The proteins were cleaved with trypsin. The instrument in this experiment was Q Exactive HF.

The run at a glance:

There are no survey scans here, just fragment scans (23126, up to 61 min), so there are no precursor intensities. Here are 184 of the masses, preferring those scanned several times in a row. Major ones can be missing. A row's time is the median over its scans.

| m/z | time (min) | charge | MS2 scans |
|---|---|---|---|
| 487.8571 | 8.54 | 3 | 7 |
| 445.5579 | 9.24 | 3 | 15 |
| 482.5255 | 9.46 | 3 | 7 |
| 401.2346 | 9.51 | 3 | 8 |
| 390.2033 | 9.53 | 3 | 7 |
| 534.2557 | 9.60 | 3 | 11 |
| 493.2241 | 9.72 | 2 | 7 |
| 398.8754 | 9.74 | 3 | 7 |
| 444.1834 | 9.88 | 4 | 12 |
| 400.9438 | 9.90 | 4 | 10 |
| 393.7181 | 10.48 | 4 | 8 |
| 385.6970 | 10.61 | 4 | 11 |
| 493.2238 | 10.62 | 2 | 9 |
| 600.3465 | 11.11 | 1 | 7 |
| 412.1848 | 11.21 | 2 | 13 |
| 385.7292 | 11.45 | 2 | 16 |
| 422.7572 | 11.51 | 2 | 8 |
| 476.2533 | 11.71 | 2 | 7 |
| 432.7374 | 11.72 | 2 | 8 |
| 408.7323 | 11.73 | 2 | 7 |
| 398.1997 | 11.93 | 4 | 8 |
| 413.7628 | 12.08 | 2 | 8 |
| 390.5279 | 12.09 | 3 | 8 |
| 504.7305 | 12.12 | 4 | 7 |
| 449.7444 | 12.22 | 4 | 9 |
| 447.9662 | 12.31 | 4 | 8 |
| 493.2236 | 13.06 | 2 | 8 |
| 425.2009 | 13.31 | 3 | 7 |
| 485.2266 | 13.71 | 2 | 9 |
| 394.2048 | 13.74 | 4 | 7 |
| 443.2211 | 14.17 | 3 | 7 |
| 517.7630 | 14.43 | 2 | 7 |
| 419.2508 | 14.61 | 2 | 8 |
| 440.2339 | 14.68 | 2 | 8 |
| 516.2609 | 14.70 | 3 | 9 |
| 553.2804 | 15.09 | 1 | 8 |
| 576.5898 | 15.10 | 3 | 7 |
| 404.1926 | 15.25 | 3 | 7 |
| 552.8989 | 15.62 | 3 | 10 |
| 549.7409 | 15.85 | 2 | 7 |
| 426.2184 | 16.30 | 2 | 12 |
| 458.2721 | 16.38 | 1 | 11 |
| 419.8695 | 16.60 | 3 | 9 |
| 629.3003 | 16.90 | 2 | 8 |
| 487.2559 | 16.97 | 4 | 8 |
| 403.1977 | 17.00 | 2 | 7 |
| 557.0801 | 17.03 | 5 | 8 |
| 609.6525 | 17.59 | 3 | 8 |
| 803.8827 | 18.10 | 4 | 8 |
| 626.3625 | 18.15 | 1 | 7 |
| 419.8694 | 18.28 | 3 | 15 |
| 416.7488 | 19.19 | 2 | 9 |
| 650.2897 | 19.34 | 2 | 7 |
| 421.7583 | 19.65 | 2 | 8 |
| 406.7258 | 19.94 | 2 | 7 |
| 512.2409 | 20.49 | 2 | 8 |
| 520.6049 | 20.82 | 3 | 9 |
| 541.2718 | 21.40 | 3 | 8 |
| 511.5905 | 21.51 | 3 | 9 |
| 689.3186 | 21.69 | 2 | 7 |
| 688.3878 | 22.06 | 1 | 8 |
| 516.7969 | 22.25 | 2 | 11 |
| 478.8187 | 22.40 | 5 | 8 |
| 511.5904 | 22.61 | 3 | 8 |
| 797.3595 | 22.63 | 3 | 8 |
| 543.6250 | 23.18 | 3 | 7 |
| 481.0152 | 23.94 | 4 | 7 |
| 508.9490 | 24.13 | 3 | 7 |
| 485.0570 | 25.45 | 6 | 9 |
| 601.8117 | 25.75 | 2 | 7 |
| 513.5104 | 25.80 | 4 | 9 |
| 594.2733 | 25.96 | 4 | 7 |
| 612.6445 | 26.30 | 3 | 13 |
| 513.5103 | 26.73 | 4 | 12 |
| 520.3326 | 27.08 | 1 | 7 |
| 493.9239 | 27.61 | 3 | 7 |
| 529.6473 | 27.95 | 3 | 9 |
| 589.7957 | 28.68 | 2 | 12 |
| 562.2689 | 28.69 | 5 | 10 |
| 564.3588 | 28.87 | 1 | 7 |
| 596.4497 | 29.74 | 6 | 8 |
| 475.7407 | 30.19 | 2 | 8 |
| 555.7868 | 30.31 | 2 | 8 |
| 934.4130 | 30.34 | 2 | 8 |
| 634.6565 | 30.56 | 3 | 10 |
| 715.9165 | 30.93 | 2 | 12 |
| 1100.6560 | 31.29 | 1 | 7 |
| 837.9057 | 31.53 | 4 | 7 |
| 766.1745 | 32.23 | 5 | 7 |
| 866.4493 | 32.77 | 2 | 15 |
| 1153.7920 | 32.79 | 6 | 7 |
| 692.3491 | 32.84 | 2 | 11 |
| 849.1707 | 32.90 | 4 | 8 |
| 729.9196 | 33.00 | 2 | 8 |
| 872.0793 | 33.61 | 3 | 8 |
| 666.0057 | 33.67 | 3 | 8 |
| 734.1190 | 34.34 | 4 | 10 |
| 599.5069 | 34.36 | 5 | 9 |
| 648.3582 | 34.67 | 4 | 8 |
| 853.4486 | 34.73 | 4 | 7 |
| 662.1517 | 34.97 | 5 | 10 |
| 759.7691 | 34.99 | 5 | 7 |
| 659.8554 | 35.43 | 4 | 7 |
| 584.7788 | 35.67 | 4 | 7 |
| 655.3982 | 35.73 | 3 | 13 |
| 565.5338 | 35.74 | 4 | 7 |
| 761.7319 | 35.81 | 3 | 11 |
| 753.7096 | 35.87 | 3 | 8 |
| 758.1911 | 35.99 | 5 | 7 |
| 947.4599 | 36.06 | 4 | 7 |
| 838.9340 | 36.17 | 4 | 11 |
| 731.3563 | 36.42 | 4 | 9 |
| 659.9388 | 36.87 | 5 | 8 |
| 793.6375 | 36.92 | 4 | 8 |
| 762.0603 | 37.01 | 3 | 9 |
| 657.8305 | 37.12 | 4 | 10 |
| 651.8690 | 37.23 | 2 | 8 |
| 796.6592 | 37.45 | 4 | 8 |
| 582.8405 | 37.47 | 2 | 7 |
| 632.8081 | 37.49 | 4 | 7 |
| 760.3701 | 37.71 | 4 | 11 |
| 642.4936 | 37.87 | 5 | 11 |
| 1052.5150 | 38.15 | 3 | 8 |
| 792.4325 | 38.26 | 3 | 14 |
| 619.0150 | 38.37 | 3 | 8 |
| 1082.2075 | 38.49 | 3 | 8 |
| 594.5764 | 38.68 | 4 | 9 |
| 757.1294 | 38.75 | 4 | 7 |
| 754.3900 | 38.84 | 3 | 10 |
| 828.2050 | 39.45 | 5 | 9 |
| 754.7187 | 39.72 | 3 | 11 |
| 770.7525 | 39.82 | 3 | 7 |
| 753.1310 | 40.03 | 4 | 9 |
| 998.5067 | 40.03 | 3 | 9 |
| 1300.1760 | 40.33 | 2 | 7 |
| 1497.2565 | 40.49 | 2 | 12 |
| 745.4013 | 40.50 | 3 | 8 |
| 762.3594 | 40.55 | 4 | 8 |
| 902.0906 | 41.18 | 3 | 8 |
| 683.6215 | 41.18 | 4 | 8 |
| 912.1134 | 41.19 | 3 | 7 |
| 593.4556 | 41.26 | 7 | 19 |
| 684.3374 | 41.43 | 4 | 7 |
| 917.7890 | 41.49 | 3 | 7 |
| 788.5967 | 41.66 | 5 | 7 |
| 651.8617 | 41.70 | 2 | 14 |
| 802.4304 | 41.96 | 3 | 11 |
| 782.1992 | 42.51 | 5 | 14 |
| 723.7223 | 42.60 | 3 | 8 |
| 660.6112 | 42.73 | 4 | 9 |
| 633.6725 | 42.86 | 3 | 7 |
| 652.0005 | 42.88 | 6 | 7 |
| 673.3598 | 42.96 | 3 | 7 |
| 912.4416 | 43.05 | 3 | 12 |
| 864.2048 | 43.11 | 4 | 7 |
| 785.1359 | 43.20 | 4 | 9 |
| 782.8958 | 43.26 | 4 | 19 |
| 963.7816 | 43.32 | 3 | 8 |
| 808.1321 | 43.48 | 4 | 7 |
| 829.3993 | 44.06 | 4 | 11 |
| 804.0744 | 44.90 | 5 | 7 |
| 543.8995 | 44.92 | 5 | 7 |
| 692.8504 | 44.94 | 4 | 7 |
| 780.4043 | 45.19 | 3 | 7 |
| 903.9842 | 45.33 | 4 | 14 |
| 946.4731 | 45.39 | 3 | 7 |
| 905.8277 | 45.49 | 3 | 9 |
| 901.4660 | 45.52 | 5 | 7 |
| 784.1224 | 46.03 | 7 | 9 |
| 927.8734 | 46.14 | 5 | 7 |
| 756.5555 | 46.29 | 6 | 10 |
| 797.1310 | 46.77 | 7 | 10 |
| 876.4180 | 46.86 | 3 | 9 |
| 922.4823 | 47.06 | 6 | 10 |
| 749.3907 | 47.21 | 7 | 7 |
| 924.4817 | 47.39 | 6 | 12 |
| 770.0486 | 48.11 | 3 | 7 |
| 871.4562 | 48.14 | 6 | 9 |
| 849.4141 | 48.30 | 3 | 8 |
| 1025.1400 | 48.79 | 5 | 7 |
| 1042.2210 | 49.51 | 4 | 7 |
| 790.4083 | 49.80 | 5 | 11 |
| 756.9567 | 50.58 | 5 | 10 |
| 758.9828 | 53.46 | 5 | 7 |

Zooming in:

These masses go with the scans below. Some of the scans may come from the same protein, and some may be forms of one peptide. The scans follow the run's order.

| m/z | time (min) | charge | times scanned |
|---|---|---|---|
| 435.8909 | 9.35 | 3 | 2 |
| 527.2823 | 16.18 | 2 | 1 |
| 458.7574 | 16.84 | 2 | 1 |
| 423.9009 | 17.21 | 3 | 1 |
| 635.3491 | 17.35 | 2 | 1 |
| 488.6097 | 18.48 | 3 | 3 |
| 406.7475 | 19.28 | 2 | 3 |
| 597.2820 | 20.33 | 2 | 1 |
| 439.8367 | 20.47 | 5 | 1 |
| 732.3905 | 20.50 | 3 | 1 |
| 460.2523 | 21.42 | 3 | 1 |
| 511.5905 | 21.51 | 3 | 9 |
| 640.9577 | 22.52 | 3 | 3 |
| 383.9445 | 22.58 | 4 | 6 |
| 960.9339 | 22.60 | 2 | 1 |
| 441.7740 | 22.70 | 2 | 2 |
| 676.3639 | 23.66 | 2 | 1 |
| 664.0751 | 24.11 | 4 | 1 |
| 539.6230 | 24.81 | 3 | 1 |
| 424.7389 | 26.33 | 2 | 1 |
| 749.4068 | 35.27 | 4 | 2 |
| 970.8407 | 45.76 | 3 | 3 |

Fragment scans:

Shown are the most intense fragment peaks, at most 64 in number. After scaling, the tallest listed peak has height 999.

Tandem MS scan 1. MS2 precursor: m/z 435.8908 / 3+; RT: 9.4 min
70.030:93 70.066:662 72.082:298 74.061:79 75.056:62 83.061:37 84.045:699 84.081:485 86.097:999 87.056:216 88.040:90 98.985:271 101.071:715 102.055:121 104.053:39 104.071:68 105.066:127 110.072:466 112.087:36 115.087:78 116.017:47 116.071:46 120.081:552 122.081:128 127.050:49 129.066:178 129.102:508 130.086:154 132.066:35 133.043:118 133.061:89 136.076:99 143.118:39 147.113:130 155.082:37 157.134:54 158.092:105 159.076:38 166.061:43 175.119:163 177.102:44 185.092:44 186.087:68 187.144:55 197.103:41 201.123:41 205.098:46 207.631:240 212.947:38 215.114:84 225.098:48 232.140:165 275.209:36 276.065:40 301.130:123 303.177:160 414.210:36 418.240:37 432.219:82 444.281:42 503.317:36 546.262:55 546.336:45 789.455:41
Interpreted peaks: 147.113 (y1), 74.061 (y1^2), 418.240 (y3), 546.336 (y4), 789.455 (y7), 129.066 (b2), 129.102 (y1-H2O), 130.086 (y1-NH3), 101.071 (a2), 72.082 (imm V), 84.081 (imm K-NH3), 86.097 (imm L/I), 88.040 (imm D), 112.087 (imm R-NH3), 133.043 (imm C(cam))
Top hit: GALDC(cam)SGVKDRK, highly likely

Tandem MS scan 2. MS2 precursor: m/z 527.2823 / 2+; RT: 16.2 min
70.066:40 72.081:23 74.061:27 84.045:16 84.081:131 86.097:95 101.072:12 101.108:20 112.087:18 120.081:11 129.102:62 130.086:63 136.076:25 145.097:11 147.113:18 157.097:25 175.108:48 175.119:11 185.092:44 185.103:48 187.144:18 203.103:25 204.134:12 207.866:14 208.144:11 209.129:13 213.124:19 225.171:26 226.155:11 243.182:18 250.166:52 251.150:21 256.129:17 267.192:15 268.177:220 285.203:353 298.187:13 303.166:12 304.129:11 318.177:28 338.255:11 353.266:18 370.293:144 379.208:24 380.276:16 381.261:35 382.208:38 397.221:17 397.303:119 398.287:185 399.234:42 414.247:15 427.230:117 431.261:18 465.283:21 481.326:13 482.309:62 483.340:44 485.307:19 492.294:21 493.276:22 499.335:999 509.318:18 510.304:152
Interpreted peaks: 147.113 (y1), 204.134 (y2), 318.177 (y3), 431.261 (y4), 203.103 (b2), 129.102 (y1-H2O), 130.086 (y1-NH3), 185.092 (b2-H2O), 256.129 (b3-H2O), 74.061 (a1), 175.108 (a2), 72.081 (imm V), 84.081 (imm K-NH3), 86.097 (imm L/I), 101.108 (imm K), 136.076 (imm Y)
Top hit: TTASYVINGK, highly likely

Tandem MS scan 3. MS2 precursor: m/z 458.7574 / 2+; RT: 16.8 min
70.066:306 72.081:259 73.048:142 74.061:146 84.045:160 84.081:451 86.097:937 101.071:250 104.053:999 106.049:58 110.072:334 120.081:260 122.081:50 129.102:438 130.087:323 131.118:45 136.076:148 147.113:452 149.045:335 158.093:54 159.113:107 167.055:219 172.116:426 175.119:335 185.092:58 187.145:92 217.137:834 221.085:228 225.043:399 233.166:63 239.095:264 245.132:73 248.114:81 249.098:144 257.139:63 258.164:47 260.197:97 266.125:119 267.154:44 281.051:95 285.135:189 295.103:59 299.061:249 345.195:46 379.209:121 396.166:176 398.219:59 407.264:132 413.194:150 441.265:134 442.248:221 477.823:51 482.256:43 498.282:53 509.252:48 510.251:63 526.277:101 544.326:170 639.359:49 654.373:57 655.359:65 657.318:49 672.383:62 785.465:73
Interpreted peaks: 147.113 (y1), 260.197 (y2), 407.264 (y3), 544.326 (y4), 672.383 (y5), 785.465 (y6), 245.132 (b2), 510.251 (b4), 657.318 (b5), 129.102 (y1-H2O), 130.087 (y1-NH3), 655.359 (y5-NH3), 217.137 (a2), 345.195 (a3), 482.256 (a4), 257.139 (internal HF-CO), 266.125 (internal QH), 285.135 (internal HF), 379.209 (internal LQH), 398.219 (internal HFI), 413.194 (internal QHF), 526.277 (internal LQHF), 84.045 (imm Q-NH3), 84.081 (imm K-NH3), 86.097 (imm L/I), 101.071 (imm Q), 104.053 (imm M), 110.072 (imm H), 120.081 (imm F)
Top hit: MLQHFIK, almost certain

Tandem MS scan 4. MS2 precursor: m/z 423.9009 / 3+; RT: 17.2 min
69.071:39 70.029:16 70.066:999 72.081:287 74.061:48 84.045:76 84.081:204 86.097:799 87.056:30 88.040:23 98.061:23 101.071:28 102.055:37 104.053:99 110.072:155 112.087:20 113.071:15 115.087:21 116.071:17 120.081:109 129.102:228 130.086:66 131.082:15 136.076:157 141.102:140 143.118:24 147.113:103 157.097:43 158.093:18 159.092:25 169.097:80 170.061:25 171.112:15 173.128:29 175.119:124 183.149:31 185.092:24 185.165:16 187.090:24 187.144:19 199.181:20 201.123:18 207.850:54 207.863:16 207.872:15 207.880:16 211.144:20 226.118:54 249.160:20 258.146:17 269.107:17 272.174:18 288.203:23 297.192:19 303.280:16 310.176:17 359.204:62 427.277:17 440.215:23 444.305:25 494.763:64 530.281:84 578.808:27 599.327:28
Interpreted peaks: 175.119 (y1), 288.203 (y2), 444.305 (y3), 359.204 (y6^2), 494.763 (y9^2), 530.281 (y10^2), 578.808 (y11^2), 211.144 (b2), 158.093 (y1-NH3), 427.277 (y3-NH3), 599.327 (y5-NH3), 183.149 (a2), 129.102 (internal GV-CO), 141.102 (internal PA-CO), 157.097 (internal GV), 169.097 (internal PA), 226.118 (internal PAG), 440.215 (internal PAGVD), 70.066 (imm P), 72.081 (imm V), 74.061 (imm T), 86.097 (imm L/I), 88.040 (imm D), 112.087 (imm R-NH3)
Top hit: IPAGVDTGDRIR, almost certain

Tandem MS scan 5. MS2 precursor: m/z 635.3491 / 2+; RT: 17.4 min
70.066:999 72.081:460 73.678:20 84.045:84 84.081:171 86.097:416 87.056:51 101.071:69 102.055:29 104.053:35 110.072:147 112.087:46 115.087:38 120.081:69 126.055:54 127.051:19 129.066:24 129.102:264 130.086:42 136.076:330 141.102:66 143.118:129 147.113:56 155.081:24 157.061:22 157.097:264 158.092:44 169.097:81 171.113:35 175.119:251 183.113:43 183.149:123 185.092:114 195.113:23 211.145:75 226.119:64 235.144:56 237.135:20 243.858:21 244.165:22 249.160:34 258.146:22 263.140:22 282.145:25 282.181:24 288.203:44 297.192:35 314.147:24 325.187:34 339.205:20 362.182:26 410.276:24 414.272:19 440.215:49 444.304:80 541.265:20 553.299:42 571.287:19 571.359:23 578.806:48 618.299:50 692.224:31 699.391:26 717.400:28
The same neutral mass as scan 4, at another charge and at about the same time. Shared peaks include scan 4's b2, y1, y2, y3 and y11^2.
Interpreted peaks: 175.119 (y1), 288.203 (y2), 444.304 (y3), 717.400 (y6), 578.806 (y11^2), 211.145 (b2), 282.181 (b3), 339.205 (b4), 553.299 (b6), 158.092 (y1-NH3), 699.391 (y6-H2O), 183.149 (a2), 101.071 (internal AG-CO), 129.066 (internal AG), 129.102 (internal GV-CO), 141.102 (internal PA-CO), 157.097 (internal GV), 169.097 (internal PA), 226.119 (internal PAG), 325.187 (internal PAGV), 440.215 (internal PAGVD), 541.265 (internal PAGVDT), 70.066 (imm P), 72.081 (imm V), 86.097 (imm L/I), 112.087 (imm R-NH3)
Top hit: IPAGVDTGDRIR, almost certain

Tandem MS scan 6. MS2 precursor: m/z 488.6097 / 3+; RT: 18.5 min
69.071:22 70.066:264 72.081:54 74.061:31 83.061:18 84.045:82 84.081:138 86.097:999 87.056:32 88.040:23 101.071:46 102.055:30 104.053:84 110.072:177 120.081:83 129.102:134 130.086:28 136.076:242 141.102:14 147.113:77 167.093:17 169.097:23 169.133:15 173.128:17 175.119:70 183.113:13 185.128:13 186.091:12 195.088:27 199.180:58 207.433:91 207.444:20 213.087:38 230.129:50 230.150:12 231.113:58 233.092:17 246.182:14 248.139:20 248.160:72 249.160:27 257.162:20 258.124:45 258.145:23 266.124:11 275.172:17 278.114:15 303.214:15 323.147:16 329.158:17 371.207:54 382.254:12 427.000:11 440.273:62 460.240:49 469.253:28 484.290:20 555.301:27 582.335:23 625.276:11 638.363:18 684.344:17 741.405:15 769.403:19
Interpreted peaks: 147.113 (y1), 74.061 (y1^2), 275.172 (y2), 469.253 (y4), 582.335 (y5), 638.363 (b6), 769.403 (b7), 129.102 (y1-H2O), 130.086 (y1-NH3), 257.162 (y2-H2O), 258.145 (a3), 741.405 (a7), 167.093 (internal GH-CO), 195.088 (internal GH), 266.124 (internal HQ), 323.147 (internal GHQ), 329.158 (internal DGR), 70.066 (imm P), 72.081 (imm V), 84.045 (imm Q-NH3), 84.081 (imm K-NH3), 86.097 (imm L/I), 88.040 (imm D), 101.071 (imm Q), 104.053 (imm M), 110.072 (imm H)
Top hit: LDGRPVMIIGHQK, almost certain

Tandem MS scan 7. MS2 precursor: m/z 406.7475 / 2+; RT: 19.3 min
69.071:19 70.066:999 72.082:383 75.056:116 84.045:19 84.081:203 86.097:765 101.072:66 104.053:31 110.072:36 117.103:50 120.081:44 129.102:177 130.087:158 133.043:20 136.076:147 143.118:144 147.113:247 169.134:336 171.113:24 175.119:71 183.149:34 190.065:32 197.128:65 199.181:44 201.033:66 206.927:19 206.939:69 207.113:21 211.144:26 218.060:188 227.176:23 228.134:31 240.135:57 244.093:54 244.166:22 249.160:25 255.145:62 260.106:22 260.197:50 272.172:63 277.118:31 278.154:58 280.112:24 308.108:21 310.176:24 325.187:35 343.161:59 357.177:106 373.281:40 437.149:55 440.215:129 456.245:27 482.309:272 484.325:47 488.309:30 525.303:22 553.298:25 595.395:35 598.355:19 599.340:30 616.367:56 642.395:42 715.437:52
Interpreted peaks: 147.113 (y1), 260.197 (y2), 488.309 (y4), 616.367 (y5), 197.128 (b2), 325.187 (b3), 553.298 (b5), 129.102 (y1-H2O), 130.087 (y1-NH3), 598.355 (y5-H2O), 599.340 (y5-NH3), 169.134 (a2), 525.303 (a5), 228.134 (internal QV), 357.177 (internal QVE), 70.066 (imm P), 72.082 (imm V), 84.045 (imm E-H2O), 84.081 (imm K-NH3), 86.097 (imm L/I), 101.072 (imm Q)
Top hit: VPQVELK, less likely

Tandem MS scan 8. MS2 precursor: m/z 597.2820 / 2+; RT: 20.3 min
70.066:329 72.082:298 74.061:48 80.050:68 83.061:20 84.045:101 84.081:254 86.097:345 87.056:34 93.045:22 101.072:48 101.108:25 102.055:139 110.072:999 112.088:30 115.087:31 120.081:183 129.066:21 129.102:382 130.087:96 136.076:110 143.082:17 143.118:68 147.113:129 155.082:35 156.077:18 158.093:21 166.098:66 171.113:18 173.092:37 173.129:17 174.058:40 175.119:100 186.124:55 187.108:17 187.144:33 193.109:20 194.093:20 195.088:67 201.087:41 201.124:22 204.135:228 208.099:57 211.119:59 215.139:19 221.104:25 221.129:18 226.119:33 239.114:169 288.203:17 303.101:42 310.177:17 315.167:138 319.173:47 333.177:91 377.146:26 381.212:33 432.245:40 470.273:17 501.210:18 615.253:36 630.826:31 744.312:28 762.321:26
Interpreted peaks: 147.113 (y1), 204.135 (y2), 333.177 (y3), 432.245 (y4), 239.114 (b2), 501.210 (b4), 615.253 (b5), 762.321 (b6), 129.102 (y1-H2O), 130.087 (y1-NH3), 186.124 (y2-H2O), 187.108 (y2-NH3), 315.167 (y3-H2O), 221.104 (b2-H2O), 744.312 (b6-H2O), 211.119 (a2), 377.146 (internal FDN), 72.082 (imm V), 74.061 (imm T), 84.045 (imm E-H2O), 84.081 (imm K-NH3), 87.056 (imm N), 101.108 (imm K), 102.055 (imm E), 110.072 (imm H), 120.081 (imm F)
Top hit: HTFDNFVEGK, almost certain

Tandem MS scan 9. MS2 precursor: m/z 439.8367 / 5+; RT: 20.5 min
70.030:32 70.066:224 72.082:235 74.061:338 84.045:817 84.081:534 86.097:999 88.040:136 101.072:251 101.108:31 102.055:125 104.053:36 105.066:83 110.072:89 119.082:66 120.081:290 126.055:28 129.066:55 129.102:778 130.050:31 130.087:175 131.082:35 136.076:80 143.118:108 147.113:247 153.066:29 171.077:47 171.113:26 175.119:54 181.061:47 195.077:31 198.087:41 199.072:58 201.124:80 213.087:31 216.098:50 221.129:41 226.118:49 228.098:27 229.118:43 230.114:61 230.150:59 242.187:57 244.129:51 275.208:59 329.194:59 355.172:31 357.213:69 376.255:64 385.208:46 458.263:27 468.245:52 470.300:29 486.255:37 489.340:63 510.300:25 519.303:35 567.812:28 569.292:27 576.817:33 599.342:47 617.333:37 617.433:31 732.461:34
Interpreted peaks: 147.113 (y1), 74.061 (y1^2), 275.208 (y2), 376.255 (y3), 489.340 (y4), 617.433 (y5), 732.461 (y6), 519.303 (y9^2), 576.817 (y10^2), 242.187 (b2), 357.213 (b3), 470.300 (b4), 599.342 (b5), 129.102 (y1-H2O), 130.087 (y1-NH3), 510.300 (y9-H2O^2), 567.812 (y10-H2O^2), 458.263 (internal DKLT), 486.255 (internal KDLE), 84.045 (imm E-H2O), 84.081 (imm K-NH3), 86.097 (imm L/I), 88.040 (imm D), 101.072 (imm Q), 101.108 (imm K), 102.055 (imm E), 120.081 (imm F)
Top hit: LKDLETQSQDGTFDKLTKK, almost certain

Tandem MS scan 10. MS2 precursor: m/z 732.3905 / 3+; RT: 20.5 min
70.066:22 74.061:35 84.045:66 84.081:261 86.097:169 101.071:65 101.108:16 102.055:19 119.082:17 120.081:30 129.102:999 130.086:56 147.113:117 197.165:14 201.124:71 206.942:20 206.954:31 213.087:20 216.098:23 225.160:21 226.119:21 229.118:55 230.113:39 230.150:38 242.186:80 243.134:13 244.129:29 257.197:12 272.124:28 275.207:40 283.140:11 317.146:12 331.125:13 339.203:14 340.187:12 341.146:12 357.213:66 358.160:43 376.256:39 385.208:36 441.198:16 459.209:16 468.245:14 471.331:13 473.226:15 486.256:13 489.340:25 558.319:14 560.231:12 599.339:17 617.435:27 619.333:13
Same neutral mass as scan 9, at another charge and at about the same time. Shared peaks include scan 9's b3, b5, y1, y1^2, y2, y3, y4 and y5.
Interpreted peaks: 147.113 (y1), 74.061 (y1^2), 275.207 (y2), 376.256 (y3), 489.340 (y4), 617.435 (y5), 242.186 (b2), 357.213 (b3), 599.339 (b5), 129.102 (y1-H2O), 130.086 (y1-NH3), 257.197 (y2-H2O), 471.331 (y4-H2O), 225.160 (b2-NH3), 339.203 (b3-H2O), 340.187 (b3-NH3), 317.146 (internal TQS), 331.125 (internal SQD), 358.160 (internal DLE), 459.209 (internal DLET), 486.256 (internal KDLE), 84.045 (imm E-H2O), 84.081 (imm K-NH3), 86.097 (imm L/I), 101.071 (imm Q), 101.108 (imm K), 102.055 (imm E), 120.081 (imm F)
Top hit: LKDLETQSQDGTFDKLTKK, highly likely

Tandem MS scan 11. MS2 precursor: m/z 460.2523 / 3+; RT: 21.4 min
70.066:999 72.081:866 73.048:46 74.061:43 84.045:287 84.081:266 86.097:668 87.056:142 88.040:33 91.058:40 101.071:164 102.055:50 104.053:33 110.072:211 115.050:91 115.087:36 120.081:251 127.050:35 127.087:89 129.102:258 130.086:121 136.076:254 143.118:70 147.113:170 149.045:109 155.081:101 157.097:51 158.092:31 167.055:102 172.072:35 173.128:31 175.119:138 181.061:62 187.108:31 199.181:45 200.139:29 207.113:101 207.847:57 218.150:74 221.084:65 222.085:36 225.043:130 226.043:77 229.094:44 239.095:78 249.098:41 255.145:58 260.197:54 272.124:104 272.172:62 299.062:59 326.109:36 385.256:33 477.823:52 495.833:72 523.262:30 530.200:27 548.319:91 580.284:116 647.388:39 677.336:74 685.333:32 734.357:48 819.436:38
Interpreted peaks: 147.113 (y1), 74.061 (y1^2), 260.197 (y2), 129.102 (y1-H2O), 130.086 (y1-NH3), 101.071 (a1), 72.081 (imm V), 84.045 (imm Q-NH3), 84.081 (imm K-NH3), 86.097 (imm L/I), 88.040 (imm D), 110.072 (imm H)
Top hit: QDAVQHAQQLLK, about even
Likely co-fragmented peptide: GGGGNFGPGPGSNFR, 3+, precursor 459.88. Ions: 115.050 (b2), 172.072 (b3), 175.119 (y1), 229.094 (b4), 523.262 (y4), 580.284 (y5), 677.336 (y6), 734.357 (y7)

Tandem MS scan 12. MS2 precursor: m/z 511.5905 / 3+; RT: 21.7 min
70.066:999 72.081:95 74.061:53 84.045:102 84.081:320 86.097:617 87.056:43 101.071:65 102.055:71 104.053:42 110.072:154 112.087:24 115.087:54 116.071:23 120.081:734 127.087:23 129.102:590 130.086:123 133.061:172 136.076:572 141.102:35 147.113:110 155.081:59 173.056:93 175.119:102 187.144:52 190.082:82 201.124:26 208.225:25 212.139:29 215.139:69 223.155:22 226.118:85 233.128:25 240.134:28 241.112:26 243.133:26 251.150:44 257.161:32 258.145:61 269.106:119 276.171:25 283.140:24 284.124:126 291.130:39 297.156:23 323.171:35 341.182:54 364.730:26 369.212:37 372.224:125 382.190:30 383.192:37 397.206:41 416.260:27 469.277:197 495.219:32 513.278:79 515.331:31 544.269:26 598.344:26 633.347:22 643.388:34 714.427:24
Interpreted peaks: 147.113 (y1), 74.061 (y1^2), 372.224 (y3), 276.171 (b2), 129.102 (y1-H2O), 130.086 (y1-NH3), 257.161 (y2-H2O), 258.145 (y2-NH3), 70.066 (imm P), 84.045 (imm Q-NH3), 84.081 (imm K-NH3), 87.056 (imm N), 101.071 (imm Q), 120.081 (imm F), 136.076 (imm Y)
Top hit: KFSWNFYSTPQK, about even

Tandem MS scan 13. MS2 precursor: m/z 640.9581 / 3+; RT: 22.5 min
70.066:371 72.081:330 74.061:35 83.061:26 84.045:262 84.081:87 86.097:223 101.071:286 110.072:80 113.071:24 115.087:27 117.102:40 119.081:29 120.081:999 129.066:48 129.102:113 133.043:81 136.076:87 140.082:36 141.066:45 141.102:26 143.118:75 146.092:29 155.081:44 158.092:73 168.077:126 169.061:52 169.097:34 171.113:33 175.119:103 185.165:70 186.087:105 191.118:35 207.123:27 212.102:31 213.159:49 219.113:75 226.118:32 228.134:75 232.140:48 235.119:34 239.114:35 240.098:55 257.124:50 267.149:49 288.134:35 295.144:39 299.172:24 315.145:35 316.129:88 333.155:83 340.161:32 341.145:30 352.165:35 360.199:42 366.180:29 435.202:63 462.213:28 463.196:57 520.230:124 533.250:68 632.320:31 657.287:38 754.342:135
Interpreted peaks: 175.119 (y1), 232.140 (y2), 360.199 (y3), 520.230 (y4), 657.287 (y5), 754.342 (y6), 186.087 (b2), 333.155 (b3), 168.077 (b2-H2O), 169.061 (b2-NH3), 315.145 (b3-H2O), 316.129 (b3-NH3), 462.213 (b4-H2O), 463.196 (b4-NH3), 533.250 (b5-H2O), 632.320 (b6-H2O), 101.071 (a1), 158.092 (a2), 143.118 (internal AV-CO), 171.113 (internal AV), 191.118 (internal FA-CO), 207.123 (internal PH-CO), 219.113 (internal FA), 228.134 (internal VQ), 235.119 (internal PH), 257.124 (internal QQ), 267.149 (internal FF-CO), 295.144 (internal FF), 299.172 (internal AVQ), 352.165 (internal GFF), 366.180 (internal FFA), 70.066 (imm P), 72.081 (imm V), 74.061 (imm T), 84.045 (imm Q-NH3), 110.072 (imm H), 120.081 (imm F), 133.043 (imm C(cam))
Top hit: QGFFAVQQTC(cam)PHC(cam)QGR, almost certain

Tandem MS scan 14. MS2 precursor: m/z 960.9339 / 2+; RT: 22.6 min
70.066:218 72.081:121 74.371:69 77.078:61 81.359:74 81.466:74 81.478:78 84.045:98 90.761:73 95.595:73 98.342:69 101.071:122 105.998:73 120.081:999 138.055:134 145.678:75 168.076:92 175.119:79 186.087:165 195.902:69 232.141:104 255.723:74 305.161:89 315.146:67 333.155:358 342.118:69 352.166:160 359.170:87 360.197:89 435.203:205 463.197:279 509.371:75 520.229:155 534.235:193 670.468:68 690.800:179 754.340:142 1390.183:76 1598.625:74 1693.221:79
Same neutral mass as scan 13, at another charge and at about the same time. The peaks in common include that scan's b2, b3, y1, y2, y3, y4 and y6.
Interpreted peaks: 175.119 (y1), 232.141 (y2), 360.197 (y3), 520.229 (y4), 754.340 (y6), 186.087 (b2), 333.155 (b3), 168.076 (b2-H2O), 315.146 (b3-H2O), 463.197 (b4-NH3), 534.235 (b5-NH3), 101.071 (a1), 305.161 (a3), 352.166 (internal GFF), 70.066 (imm P), 72.081 (imm V), 84.045 (imm Q-NH3), 120.081 (imm F)
Top hit: QGFFAVQQTC(cam)PHC(cam)QGR, highly likely

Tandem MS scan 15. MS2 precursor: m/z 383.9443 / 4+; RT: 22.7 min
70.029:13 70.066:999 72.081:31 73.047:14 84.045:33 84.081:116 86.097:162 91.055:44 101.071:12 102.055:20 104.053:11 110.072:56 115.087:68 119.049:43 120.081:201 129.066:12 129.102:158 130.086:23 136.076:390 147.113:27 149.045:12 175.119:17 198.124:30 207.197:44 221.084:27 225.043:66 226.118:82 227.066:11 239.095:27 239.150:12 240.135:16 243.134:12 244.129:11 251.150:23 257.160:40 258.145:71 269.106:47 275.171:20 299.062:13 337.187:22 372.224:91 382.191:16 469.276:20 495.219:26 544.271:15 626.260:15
Interpreted peaks: 147.113 (y1), 275.171 (y2), 372.224 (y3), 129.102 (y1-H2O), 130.086 (y1-NH3), 257.160 (y2-H2O), 258.145 (y2-NH3), 198.124 (internal PQ-CO), 226.118 (internal PQ), 70.066 (imm P), 84.045 (imm Q-NH3), 84.081 (imm K-NH3), 101.071 (imm Q), 120.081 (imm F), 136.076 (imm Y)
Top hit: KFSWNFYSTPQK, highly likely

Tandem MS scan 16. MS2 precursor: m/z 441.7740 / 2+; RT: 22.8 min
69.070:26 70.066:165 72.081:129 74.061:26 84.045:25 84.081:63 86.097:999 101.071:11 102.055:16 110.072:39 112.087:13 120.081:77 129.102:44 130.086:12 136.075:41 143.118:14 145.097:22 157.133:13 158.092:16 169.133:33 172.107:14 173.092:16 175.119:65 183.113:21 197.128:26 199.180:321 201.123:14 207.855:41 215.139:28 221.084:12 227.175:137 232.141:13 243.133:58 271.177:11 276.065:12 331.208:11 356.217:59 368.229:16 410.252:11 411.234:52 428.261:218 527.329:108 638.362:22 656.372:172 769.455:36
Interpreted peaks: 175.119 (y1), 232.141 (y2), 331.208 (y3), 428.261 (y4), 527.329 (y5), 656.372 (y6), 769.455 (y7), 227.175 (b2), 356.217 (b3), 158.092 (y1-NH3), 410.252 (y4-H2O), 411.234 (y4-NH3), 638.362 (y6-H2O), 199.180 (a2), 169.133 (internal VP-CO), 197.128 (internal VP), 215.139 (internal LE-CO), 243.133 (internal LE), 70.066 (imm P), 72.081 (imm V), 84.045 (imm E-H2O), 86.097 (imm L/I), 102.055 (imm E), 112.087 (imm R-NH3)
Top hit: ILEVPVGR, almost certain

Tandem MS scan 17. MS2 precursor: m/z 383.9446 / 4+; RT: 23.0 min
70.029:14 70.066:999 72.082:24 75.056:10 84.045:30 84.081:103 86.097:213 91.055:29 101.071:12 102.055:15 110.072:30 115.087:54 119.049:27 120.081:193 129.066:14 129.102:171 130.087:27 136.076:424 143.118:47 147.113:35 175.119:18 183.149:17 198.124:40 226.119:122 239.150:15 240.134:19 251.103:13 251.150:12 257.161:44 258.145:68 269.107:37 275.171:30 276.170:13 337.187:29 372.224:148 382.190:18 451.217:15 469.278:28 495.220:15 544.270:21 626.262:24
Same precursor as scan 15 and at about the same time. Recurring here: that scan's y1, y2 and y3.
Interpreted peaks: 147.113 (y1), 275.171 (y2), 372.224 (y3), 276.170 (b2), 129.102 (y1-H2O), 130.087 (y1-NH3), 257.161 (y2-H2O), 258.145 (y2-NH3), 198.124 (internal PQ-CO), 226.119 (internal PQ), 251.103 (internal YS), 70.066 (imm P), 84.045 (imm Q-NH3), 84.081 (imm K-NH3), 101.071 (imm Q), 120.081 (imm F), 136.076 (imm Y)
Top hit: KFSWNFYSTPQK, highly likely

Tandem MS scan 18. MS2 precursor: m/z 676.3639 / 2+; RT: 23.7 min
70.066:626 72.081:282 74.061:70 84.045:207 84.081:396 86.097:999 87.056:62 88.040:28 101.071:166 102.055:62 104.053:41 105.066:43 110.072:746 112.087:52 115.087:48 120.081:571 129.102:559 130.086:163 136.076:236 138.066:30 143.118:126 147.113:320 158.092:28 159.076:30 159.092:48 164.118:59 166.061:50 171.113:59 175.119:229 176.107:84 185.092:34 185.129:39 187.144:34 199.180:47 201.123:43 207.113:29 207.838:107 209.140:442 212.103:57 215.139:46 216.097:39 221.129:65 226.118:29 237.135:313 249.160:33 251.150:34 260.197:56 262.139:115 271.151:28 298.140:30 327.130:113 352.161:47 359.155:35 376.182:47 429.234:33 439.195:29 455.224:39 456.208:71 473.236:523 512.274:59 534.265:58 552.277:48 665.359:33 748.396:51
Interpreted peaks: 147.113 (y1), 262.139 (y2), 376.182 (y3), 473.236 (y4), 237.135 (b2), 352.161 (b3), 439.195 (b4), 552.277 (b5), 665.359 (b6), 129.102 (y1-H2O), 130.086 (y1-NH3), 359.155 (y3-NH3), 455.224 (y4-H2O), 456.208 (y4-NH3), 534.265 (b5-H2O), 748.396 (b7-H2O), 209.140 (a2), 187.144 (internal IT-CO), 201.123 (internal SL), 212.103 (internal PN), 215.139 (internal IT), 327.130 (internal PND), 429.234 (internal DSLI), 70.066 (imm P), 72.081 (imm V), 74.061 (imm T), 84.081 (imm K-NH3), 86.097 (imm L/I), 87.056 (imm N), 88.040 (imm D), 110.072 (imm H)
Top hit: HVDSLITIPNDK, almost certain

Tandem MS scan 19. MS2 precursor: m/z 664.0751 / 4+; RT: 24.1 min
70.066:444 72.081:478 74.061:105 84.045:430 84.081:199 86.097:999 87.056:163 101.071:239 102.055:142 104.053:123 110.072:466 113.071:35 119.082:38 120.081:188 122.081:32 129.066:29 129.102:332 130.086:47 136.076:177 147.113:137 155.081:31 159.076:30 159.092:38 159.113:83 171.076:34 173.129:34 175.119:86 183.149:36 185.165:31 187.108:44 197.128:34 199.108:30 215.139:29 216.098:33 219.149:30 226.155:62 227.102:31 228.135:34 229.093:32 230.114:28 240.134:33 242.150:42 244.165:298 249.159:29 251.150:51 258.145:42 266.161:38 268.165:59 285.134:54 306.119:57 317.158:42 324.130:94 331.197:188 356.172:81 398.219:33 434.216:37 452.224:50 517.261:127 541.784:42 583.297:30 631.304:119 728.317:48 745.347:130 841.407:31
Interpreted peaks: 147.113 (y1), 74.061 (y1^2), 244.165 (y2), 331.197 (y3), 517.261 (y5), 631.304 (y6), 745.347 (y7), 583.297 (y22^4), 324.130 (b3), 452.224 (b4), 129.102 (y1-H2O), 130.086 (y1-NH3), 226.155 (y2-H2O), 728.317 (y7-NH3), 841.407 (y8-NH3), 306.119 (b3-H2O), 434.216 (b4-H2O), 102.055 (a1), 159.076 (a2), 159.113 (internal SV-CO), 187.108 (internal SV), 216.098 (internal NT), 228.135 (internal LN), 229.093 (internal NN), 230.114 (internal TQ), 240.134 (internal ASV-H2O), 242.150 (internal QL), 251.150 (internal HL), 258.145 (internal ASV), 266.161 (internal HK), 285.134 (internal FH), 356.172 (internal AFH), 398.219 (internal FHL), 70.066 (imm P), 72.081 (imm V), 84.045 (imm E-H2O), 84.081 (imm K-NH3), 86.097 (imm L/I), 87.056 (imm N), 101.071 (imm Q), 104.053 (imm M), 110.072 (imm H), 120.081 (imm F)
Top hit: EGHKGSMASVAFHLNTQLNNGESPK, highly likely

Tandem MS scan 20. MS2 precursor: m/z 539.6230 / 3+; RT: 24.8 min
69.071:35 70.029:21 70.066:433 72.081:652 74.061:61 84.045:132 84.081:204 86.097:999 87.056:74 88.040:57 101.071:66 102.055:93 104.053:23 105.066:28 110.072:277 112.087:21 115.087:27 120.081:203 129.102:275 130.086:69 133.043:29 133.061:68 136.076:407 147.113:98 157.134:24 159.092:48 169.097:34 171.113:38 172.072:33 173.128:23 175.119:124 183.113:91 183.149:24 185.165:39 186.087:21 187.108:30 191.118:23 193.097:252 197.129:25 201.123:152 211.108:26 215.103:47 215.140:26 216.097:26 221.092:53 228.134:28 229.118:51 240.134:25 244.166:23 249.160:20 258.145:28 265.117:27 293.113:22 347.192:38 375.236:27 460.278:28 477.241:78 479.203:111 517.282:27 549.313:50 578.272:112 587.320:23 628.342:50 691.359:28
Interpreted peaks: 175.119 (y1), 479.203 (y4), 578.272 (y5), 691.359 (y6), 215.140 (b2), 628.342 (b5), 197.129 (b2-H2O), 72.081 (imm V), 74.061 (imm T), 84.045 (imm E-H2O), 86.097 (imm L/I), 101.071 (imm Q), 102.055 (imm E), 112.087 (imm R-NH3), 133.043 (imm C(cam))
Top hit: ITRQEIGQIVGC(cam)SR, highly likely

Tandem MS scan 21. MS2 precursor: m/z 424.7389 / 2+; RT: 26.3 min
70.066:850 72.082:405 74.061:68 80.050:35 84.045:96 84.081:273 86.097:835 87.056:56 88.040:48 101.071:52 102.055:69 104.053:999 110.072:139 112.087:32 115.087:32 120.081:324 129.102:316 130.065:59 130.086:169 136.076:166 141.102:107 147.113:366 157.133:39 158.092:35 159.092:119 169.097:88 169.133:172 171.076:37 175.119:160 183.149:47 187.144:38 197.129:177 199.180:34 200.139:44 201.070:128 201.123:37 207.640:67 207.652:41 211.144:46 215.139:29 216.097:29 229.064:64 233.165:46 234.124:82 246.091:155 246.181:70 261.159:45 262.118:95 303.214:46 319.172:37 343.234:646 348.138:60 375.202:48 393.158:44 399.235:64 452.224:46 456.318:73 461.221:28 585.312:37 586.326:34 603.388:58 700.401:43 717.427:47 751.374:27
Interpreted peaks: 147.113 (y1), 246.181 (y2), 343.234 (y3), 456.318 (y4), 603.388 (y5), 717.427 (y6), 246.091 (b2), 393.158 (b3), 129.102 (y1-H2O), 130.086 (y1-NH3), 700.401 (y6-NH3), 229.064 (b2-NH3), 169.133 (internal PV-CO), 183.149 (internal LP-CO), 197.129 (internal PV), 211.144 (internal LP), 233.165 (internal FL-CO), 234.124 (internal NF-CO), 261.159 (internal FL), 262.118 (internal NF), 375.202 (internal NFL), 70.066 (imm P), 72.082 (imm V), 84.081 (imm K-NH3), 86.097 (imm L/I), 87.056 (imm N), 104.053 (imm M), 120.081 (imm F)
Top hit: MNFLPVK, almost certain

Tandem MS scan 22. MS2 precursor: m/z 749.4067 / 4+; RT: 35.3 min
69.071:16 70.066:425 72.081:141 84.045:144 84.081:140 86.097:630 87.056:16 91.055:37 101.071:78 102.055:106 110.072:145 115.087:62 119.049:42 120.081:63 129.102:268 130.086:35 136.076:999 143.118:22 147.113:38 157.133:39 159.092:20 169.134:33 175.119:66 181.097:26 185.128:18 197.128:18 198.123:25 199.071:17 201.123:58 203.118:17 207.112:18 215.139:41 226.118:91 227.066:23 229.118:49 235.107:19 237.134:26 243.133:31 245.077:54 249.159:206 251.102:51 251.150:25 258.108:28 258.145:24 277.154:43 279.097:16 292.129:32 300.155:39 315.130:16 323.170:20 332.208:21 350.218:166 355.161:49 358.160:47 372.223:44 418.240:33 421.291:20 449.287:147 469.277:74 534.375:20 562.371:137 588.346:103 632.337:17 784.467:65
Interpreted peaks: 175.119 (y1), 418.240 (y4), 588.346 (y6), 784.467 (y8), 350.218 (b3), 449.287 (b4), 562.371 (b5), 332.208 (b3-H2O), 421.291 (a4), 534.375 (a5), 157.133 (internal AI-CO), 169.134 (internal PV-CO), 185.128 (internal AI), 197.128 (internal PV), 198.123 (internal PQ-CO), 201.123 (internal LS), 207.112 (internal YA-CO), 226.118 (internal PQ), 229.118 (internal ID), 235.107 (internal YA), 237.134 (internal HV), 251.102 (internal DY-CO), 251.150 (internal LH), 258.108 (internal QE), 258.145 (internal GLS), 279.097 (internal DY), 292.129 (internal YQ), 300.155 (internal AID), 315.130 (internal QEG), 355.161 (internal PQE), 70.066 (imm P), 72.081 (imm V), 84.045 (imm E-H2O), 84.081 (imm K-NH3), 86.097 (imm L/I), 87.056 (imm N), 101.071 (imm Q), 102.055 (imm E), 110.072 (imm H), 136.076 (imm Y)
Top hit: VLHVIPQEYAIDYQEGIKNPVGLSGVR, highly likely

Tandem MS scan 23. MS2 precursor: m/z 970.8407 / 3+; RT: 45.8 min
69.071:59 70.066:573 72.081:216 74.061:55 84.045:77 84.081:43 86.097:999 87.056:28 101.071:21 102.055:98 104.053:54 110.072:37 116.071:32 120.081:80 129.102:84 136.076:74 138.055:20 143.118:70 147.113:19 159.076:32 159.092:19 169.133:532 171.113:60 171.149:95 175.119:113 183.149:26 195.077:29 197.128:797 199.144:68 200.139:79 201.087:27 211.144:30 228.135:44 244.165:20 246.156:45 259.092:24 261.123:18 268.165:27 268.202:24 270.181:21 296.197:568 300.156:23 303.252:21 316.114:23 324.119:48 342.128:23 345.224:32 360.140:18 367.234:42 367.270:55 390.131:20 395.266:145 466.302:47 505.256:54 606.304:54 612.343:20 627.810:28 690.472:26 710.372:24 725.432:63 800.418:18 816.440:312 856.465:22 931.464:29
Interpreted peaks: 175.119 (y1), 246.156 (y2), 345.224 (y3), 505.256 (y4), 606.304 (y5), 816.440 (y7), 931.464 (y8), 228.135 (b2), 612.343 (b5), 725.432 (b6), 856.465 (b7), 627.810 (b11-H2O^2), 87.056 (a1), 200.139 (a2), 143.118 (internal GI-CO), 159.076 (internal TG), 169.133 (internal PV-CO), 171.113 (internal GI), 171.149 (internal VV-CO), 183.149 (internal IP-CO), 197.128 (internal PV), 199.144 (internal VV), 201.087 (internal AE), 211.144 (internal IP), 259.092 (internal EE), 268.165 (internal GIP), 270.181 (internal VVA), 296.197 (internal PVV), 300.156 (internal VAE), 316.114 (internal AED), 324.119 (internal EDP-H2O), 342.128 (internal EDP), 360.140 (internal EET), 367.234 (internal GIPV), 390.131 (internal MEE), 395.266 (internal PVVV), 466.302 (internal PVVVA), 70.066 (imm P), 72.081 (imm V), 74.061 (imm T), 84.045 (imm E-H2O), 86.097 (imm L/I), 102.055 (imm E), 104.053 (imm M)
Top hit: NLDRLLMEETGIPVVVAEDPLTC(cam)VAR, highly likely

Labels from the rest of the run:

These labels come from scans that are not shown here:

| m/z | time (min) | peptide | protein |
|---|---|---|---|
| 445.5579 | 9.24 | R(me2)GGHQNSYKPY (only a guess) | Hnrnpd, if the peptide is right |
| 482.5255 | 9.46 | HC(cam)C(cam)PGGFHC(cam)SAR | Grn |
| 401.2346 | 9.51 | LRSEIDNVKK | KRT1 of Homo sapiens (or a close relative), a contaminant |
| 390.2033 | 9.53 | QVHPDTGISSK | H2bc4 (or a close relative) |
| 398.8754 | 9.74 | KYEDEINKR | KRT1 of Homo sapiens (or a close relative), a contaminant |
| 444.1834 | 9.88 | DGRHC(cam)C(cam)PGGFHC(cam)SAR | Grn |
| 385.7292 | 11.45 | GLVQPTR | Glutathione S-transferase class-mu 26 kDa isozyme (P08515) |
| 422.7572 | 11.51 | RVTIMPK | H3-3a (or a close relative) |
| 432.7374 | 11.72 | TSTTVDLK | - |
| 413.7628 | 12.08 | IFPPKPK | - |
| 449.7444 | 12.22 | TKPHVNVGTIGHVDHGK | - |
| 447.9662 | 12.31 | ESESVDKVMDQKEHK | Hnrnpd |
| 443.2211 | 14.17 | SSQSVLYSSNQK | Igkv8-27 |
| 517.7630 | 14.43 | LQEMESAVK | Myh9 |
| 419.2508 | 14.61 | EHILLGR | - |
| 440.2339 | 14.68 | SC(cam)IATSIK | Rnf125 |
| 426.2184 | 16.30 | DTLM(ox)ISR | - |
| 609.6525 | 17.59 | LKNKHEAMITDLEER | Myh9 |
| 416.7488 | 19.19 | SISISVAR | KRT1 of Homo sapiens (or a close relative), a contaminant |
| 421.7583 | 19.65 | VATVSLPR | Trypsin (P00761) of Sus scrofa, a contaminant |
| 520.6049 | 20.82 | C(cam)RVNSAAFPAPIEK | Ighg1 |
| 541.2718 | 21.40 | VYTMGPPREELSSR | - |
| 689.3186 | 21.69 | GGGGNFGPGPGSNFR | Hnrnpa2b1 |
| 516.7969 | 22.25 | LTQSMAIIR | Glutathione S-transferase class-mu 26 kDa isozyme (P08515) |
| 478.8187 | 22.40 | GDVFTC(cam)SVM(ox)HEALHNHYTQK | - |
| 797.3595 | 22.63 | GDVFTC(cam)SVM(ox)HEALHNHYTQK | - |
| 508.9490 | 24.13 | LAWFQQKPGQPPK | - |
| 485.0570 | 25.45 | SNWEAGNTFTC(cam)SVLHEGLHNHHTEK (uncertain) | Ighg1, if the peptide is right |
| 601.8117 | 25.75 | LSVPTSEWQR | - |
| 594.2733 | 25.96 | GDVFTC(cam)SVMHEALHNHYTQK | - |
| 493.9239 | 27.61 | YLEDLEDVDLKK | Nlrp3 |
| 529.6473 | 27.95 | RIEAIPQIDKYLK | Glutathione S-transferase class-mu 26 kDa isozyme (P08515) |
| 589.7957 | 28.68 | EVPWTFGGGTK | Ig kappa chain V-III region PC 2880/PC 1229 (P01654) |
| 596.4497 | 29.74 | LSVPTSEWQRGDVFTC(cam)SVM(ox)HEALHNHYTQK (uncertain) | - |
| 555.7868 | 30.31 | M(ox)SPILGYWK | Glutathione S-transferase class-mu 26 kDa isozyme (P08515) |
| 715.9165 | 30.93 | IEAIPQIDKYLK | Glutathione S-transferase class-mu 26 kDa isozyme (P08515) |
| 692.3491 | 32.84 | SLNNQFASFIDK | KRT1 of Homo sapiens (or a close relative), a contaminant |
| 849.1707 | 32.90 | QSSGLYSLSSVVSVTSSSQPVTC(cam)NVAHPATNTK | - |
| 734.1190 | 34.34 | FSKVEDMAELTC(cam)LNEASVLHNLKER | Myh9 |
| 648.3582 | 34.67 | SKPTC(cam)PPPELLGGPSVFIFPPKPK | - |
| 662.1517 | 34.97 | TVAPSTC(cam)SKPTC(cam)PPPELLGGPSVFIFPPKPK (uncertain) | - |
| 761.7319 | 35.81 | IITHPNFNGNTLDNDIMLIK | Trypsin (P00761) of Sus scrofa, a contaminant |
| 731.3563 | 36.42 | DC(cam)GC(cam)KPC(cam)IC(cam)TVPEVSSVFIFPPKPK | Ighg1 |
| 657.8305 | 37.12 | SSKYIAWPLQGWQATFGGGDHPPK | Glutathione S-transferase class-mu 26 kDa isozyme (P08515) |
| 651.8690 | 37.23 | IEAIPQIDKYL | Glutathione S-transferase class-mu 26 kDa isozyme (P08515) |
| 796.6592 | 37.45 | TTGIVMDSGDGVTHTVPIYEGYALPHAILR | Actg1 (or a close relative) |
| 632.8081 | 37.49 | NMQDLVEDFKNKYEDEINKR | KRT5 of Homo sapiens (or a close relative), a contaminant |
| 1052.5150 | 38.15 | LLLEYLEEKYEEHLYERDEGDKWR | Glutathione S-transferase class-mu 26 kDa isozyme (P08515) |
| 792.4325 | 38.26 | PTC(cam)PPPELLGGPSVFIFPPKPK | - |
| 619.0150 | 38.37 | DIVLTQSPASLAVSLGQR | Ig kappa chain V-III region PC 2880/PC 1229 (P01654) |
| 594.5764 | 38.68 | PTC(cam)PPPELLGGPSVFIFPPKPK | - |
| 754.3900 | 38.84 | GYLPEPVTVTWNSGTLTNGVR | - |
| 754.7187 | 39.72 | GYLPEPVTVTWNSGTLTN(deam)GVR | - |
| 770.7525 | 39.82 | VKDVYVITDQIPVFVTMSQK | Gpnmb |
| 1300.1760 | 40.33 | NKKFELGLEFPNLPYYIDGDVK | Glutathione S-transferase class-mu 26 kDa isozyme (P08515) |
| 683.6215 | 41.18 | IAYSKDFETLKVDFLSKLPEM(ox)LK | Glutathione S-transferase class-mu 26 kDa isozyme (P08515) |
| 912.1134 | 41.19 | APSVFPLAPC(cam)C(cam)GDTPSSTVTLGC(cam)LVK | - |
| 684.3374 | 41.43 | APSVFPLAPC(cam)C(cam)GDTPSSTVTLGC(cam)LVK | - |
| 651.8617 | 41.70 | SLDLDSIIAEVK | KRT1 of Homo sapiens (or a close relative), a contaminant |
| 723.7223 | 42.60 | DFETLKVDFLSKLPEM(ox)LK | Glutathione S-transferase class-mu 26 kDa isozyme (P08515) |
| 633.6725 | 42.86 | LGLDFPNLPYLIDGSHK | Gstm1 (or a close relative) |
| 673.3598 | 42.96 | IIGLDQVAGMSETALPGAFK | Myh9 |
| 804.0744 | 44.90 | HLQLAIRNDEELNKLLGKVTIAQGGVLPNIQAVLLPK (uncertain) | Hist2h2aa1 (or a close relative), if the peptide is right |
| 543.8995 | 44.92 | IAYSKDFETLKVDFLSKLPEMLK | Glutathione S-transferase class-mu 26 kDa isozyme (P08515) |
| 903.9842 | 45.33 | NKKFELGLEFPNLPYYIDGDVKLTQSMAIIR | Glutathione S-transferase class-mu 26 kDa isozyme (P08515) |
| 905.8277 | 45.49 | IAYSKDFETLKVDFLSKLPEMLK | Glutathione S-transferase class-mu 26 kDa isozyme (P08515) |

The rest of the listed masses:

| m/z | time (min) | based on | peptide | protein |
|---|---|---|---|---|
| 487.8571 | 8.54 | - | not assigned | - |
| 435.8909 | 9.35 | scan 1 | GALDC(cam)SGVKDRK | - |
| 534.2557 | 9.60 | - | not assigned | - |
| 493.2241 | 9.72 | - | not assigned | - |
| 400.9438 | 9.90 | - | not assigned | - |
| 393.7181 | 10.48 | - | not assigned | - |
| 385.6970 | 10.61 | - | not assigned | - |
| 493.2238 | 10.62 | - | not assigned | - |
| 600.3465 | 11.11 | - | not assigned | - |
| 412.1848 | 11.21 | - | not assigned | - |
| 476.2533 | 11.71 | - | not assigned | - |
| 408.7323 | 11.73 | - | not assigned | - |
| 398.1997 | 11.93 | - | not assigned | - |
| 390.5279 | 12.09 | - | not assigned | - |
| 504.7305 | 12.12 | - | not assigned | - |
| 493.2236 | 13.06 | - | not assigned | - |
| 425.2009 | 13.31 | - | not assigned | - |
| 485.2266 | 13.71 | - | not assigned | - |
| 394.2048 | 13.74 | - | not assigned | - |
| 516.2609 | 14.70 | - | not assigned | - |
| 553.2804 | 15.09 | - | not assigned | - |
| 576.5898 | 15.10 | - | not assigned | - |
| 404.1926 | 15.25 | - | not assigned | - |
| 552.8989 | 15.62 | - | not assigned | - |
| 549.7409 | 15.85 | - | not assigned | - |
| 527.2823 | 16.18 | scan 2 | TTASYVINGK | - |
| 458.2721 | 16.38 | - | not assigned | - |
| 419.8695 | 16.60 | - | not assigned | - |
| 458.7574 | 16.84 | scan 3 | MLQHFIK | - |
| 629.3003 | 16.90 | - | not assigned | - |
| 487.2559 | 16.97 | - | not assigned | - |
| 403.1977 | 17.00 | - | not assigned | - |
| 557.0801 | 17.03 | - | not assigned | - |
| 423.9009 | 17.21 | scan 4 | IPAGVDTGDRIR | - |
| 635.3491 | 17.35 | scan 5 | IPAGVDTGDRIR | - |
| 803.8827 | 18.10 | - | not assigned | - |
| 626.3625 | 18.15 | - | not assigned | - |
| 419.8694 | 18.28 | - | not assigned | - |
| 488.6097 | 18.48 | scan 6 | LDGRPVMIIGHQK | - |
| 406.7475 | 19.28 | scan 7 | VPQVELK (only a guess) | - |
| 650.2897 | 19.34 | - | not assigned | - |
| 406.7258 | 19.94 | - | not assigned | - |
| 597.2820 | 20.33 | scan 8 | HTFDNFVEGK | - |
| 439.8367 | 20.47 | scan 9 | LKDLETQSQDGTFDKLTKK | - |
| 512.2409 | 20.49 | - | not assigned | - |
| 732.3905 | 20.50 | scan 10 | LKDLETQSQDGTFDKLTKK | - |
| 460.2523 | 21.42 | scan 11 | QDAVQHAQQLLK (uncertain) | - |
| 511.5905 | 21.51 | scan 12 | KFSWNFYSTPQK (only a guess) | - |
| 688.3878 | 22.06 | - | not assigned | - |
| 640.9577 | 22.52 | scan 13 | QGFFAVQQTC(cam)PHC(cam)QGR | - |
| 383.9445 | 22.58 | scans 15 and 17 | KFSWNFYSTPQK | - |
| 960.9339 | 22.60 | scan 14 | QGFFAVQQTC(cam)PHC(cam)QGR | - |
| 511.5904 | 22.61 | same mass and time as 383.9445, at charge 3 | KFSWNFYSTPQK | - |
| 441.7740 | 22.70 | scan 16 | ILEVPVGR | - |
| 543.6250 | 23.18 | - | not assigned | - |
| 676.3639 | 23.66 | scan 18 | HVDSLITIPNDK | - |
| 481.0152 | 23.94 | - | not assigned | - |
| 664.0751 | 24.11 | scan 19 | EGHKGSMASVAFHLNTQLNNGESPK | - |
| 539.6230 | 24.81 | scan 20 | ITRQEIGQIVGC(cam)SR | - |
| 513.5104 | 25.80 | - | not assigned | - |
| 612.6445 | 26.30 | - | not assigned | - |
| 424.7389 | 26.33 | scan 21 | MNFLPVK | - |
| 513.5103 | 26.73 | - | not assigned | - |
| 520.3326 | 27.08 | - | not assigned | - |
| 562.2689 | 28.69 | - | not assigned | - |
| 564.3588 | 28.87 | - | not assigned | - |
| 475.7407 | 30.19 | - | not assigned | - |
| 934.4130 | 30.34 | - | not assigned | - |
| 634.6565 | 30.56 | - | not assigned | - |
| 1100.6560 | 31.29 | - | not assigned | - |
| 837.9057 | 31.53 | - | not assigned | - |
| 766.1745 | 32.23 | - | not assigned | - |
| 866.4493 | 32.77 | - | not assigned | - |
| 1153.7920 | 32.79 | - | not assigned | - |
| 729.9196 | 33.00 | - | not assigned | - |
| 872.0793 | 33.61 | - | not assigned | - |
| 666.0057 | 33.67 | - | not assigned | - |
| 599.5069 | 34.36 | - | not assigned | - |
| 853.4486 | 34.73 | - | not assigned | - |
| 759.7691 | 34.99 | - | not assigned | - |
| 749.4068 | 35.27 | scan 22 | VLHVIPQEYAIDYQEGIKNPVGLSGVR | - |
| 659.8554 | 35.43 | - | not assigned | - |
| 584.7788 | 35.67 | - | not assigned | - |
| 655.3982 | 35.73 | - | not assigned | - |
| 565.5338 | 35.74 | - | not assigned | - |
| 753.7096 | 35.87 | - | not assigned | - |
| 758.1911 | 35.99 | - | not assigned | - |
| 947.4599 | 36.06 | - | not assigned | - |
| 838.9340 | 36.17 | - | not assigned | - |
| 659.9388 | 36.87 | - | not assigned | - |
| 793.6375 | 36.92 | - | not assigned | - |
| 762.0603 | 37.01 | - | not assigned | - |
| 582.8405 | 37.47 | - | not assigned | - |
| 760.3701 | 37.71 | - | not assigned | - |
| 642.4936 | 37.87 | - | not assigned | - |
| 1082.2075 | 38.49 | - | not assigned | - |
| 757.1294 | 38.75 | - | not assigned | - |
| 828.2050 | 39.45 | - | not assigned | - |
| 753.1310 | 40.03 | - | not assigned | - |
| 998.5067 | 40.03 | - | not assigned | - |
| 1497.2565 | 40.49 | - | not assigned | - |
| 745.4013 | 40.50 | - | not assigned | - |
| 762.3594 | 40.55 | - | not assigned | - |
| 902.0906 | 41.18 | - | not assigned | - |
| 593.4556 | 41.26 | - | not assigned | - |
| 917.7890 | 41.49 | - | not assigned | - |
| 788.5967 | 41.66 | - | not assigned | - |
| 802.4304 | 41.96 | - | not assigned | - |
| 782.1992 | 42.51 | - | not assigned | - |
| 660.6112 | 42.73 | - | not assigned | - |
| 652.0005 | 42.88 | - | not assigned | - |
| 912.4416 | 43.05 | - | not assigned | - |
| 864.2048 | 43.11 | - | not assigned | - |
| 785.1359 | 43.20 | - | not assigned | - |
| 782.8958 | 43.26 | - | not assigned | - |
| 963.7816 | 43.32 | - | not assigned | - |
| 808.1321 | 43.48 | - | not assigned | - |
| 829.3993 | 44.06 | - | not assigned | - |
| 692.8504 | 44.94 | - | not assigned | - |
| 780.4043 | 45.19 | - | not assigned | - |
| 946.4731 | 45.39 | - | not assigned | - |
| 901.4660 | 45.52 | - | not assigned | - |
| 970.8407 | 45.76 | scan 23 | NLDRLLMEETGIPVVVAEDPLTC(cam)VAR | - |
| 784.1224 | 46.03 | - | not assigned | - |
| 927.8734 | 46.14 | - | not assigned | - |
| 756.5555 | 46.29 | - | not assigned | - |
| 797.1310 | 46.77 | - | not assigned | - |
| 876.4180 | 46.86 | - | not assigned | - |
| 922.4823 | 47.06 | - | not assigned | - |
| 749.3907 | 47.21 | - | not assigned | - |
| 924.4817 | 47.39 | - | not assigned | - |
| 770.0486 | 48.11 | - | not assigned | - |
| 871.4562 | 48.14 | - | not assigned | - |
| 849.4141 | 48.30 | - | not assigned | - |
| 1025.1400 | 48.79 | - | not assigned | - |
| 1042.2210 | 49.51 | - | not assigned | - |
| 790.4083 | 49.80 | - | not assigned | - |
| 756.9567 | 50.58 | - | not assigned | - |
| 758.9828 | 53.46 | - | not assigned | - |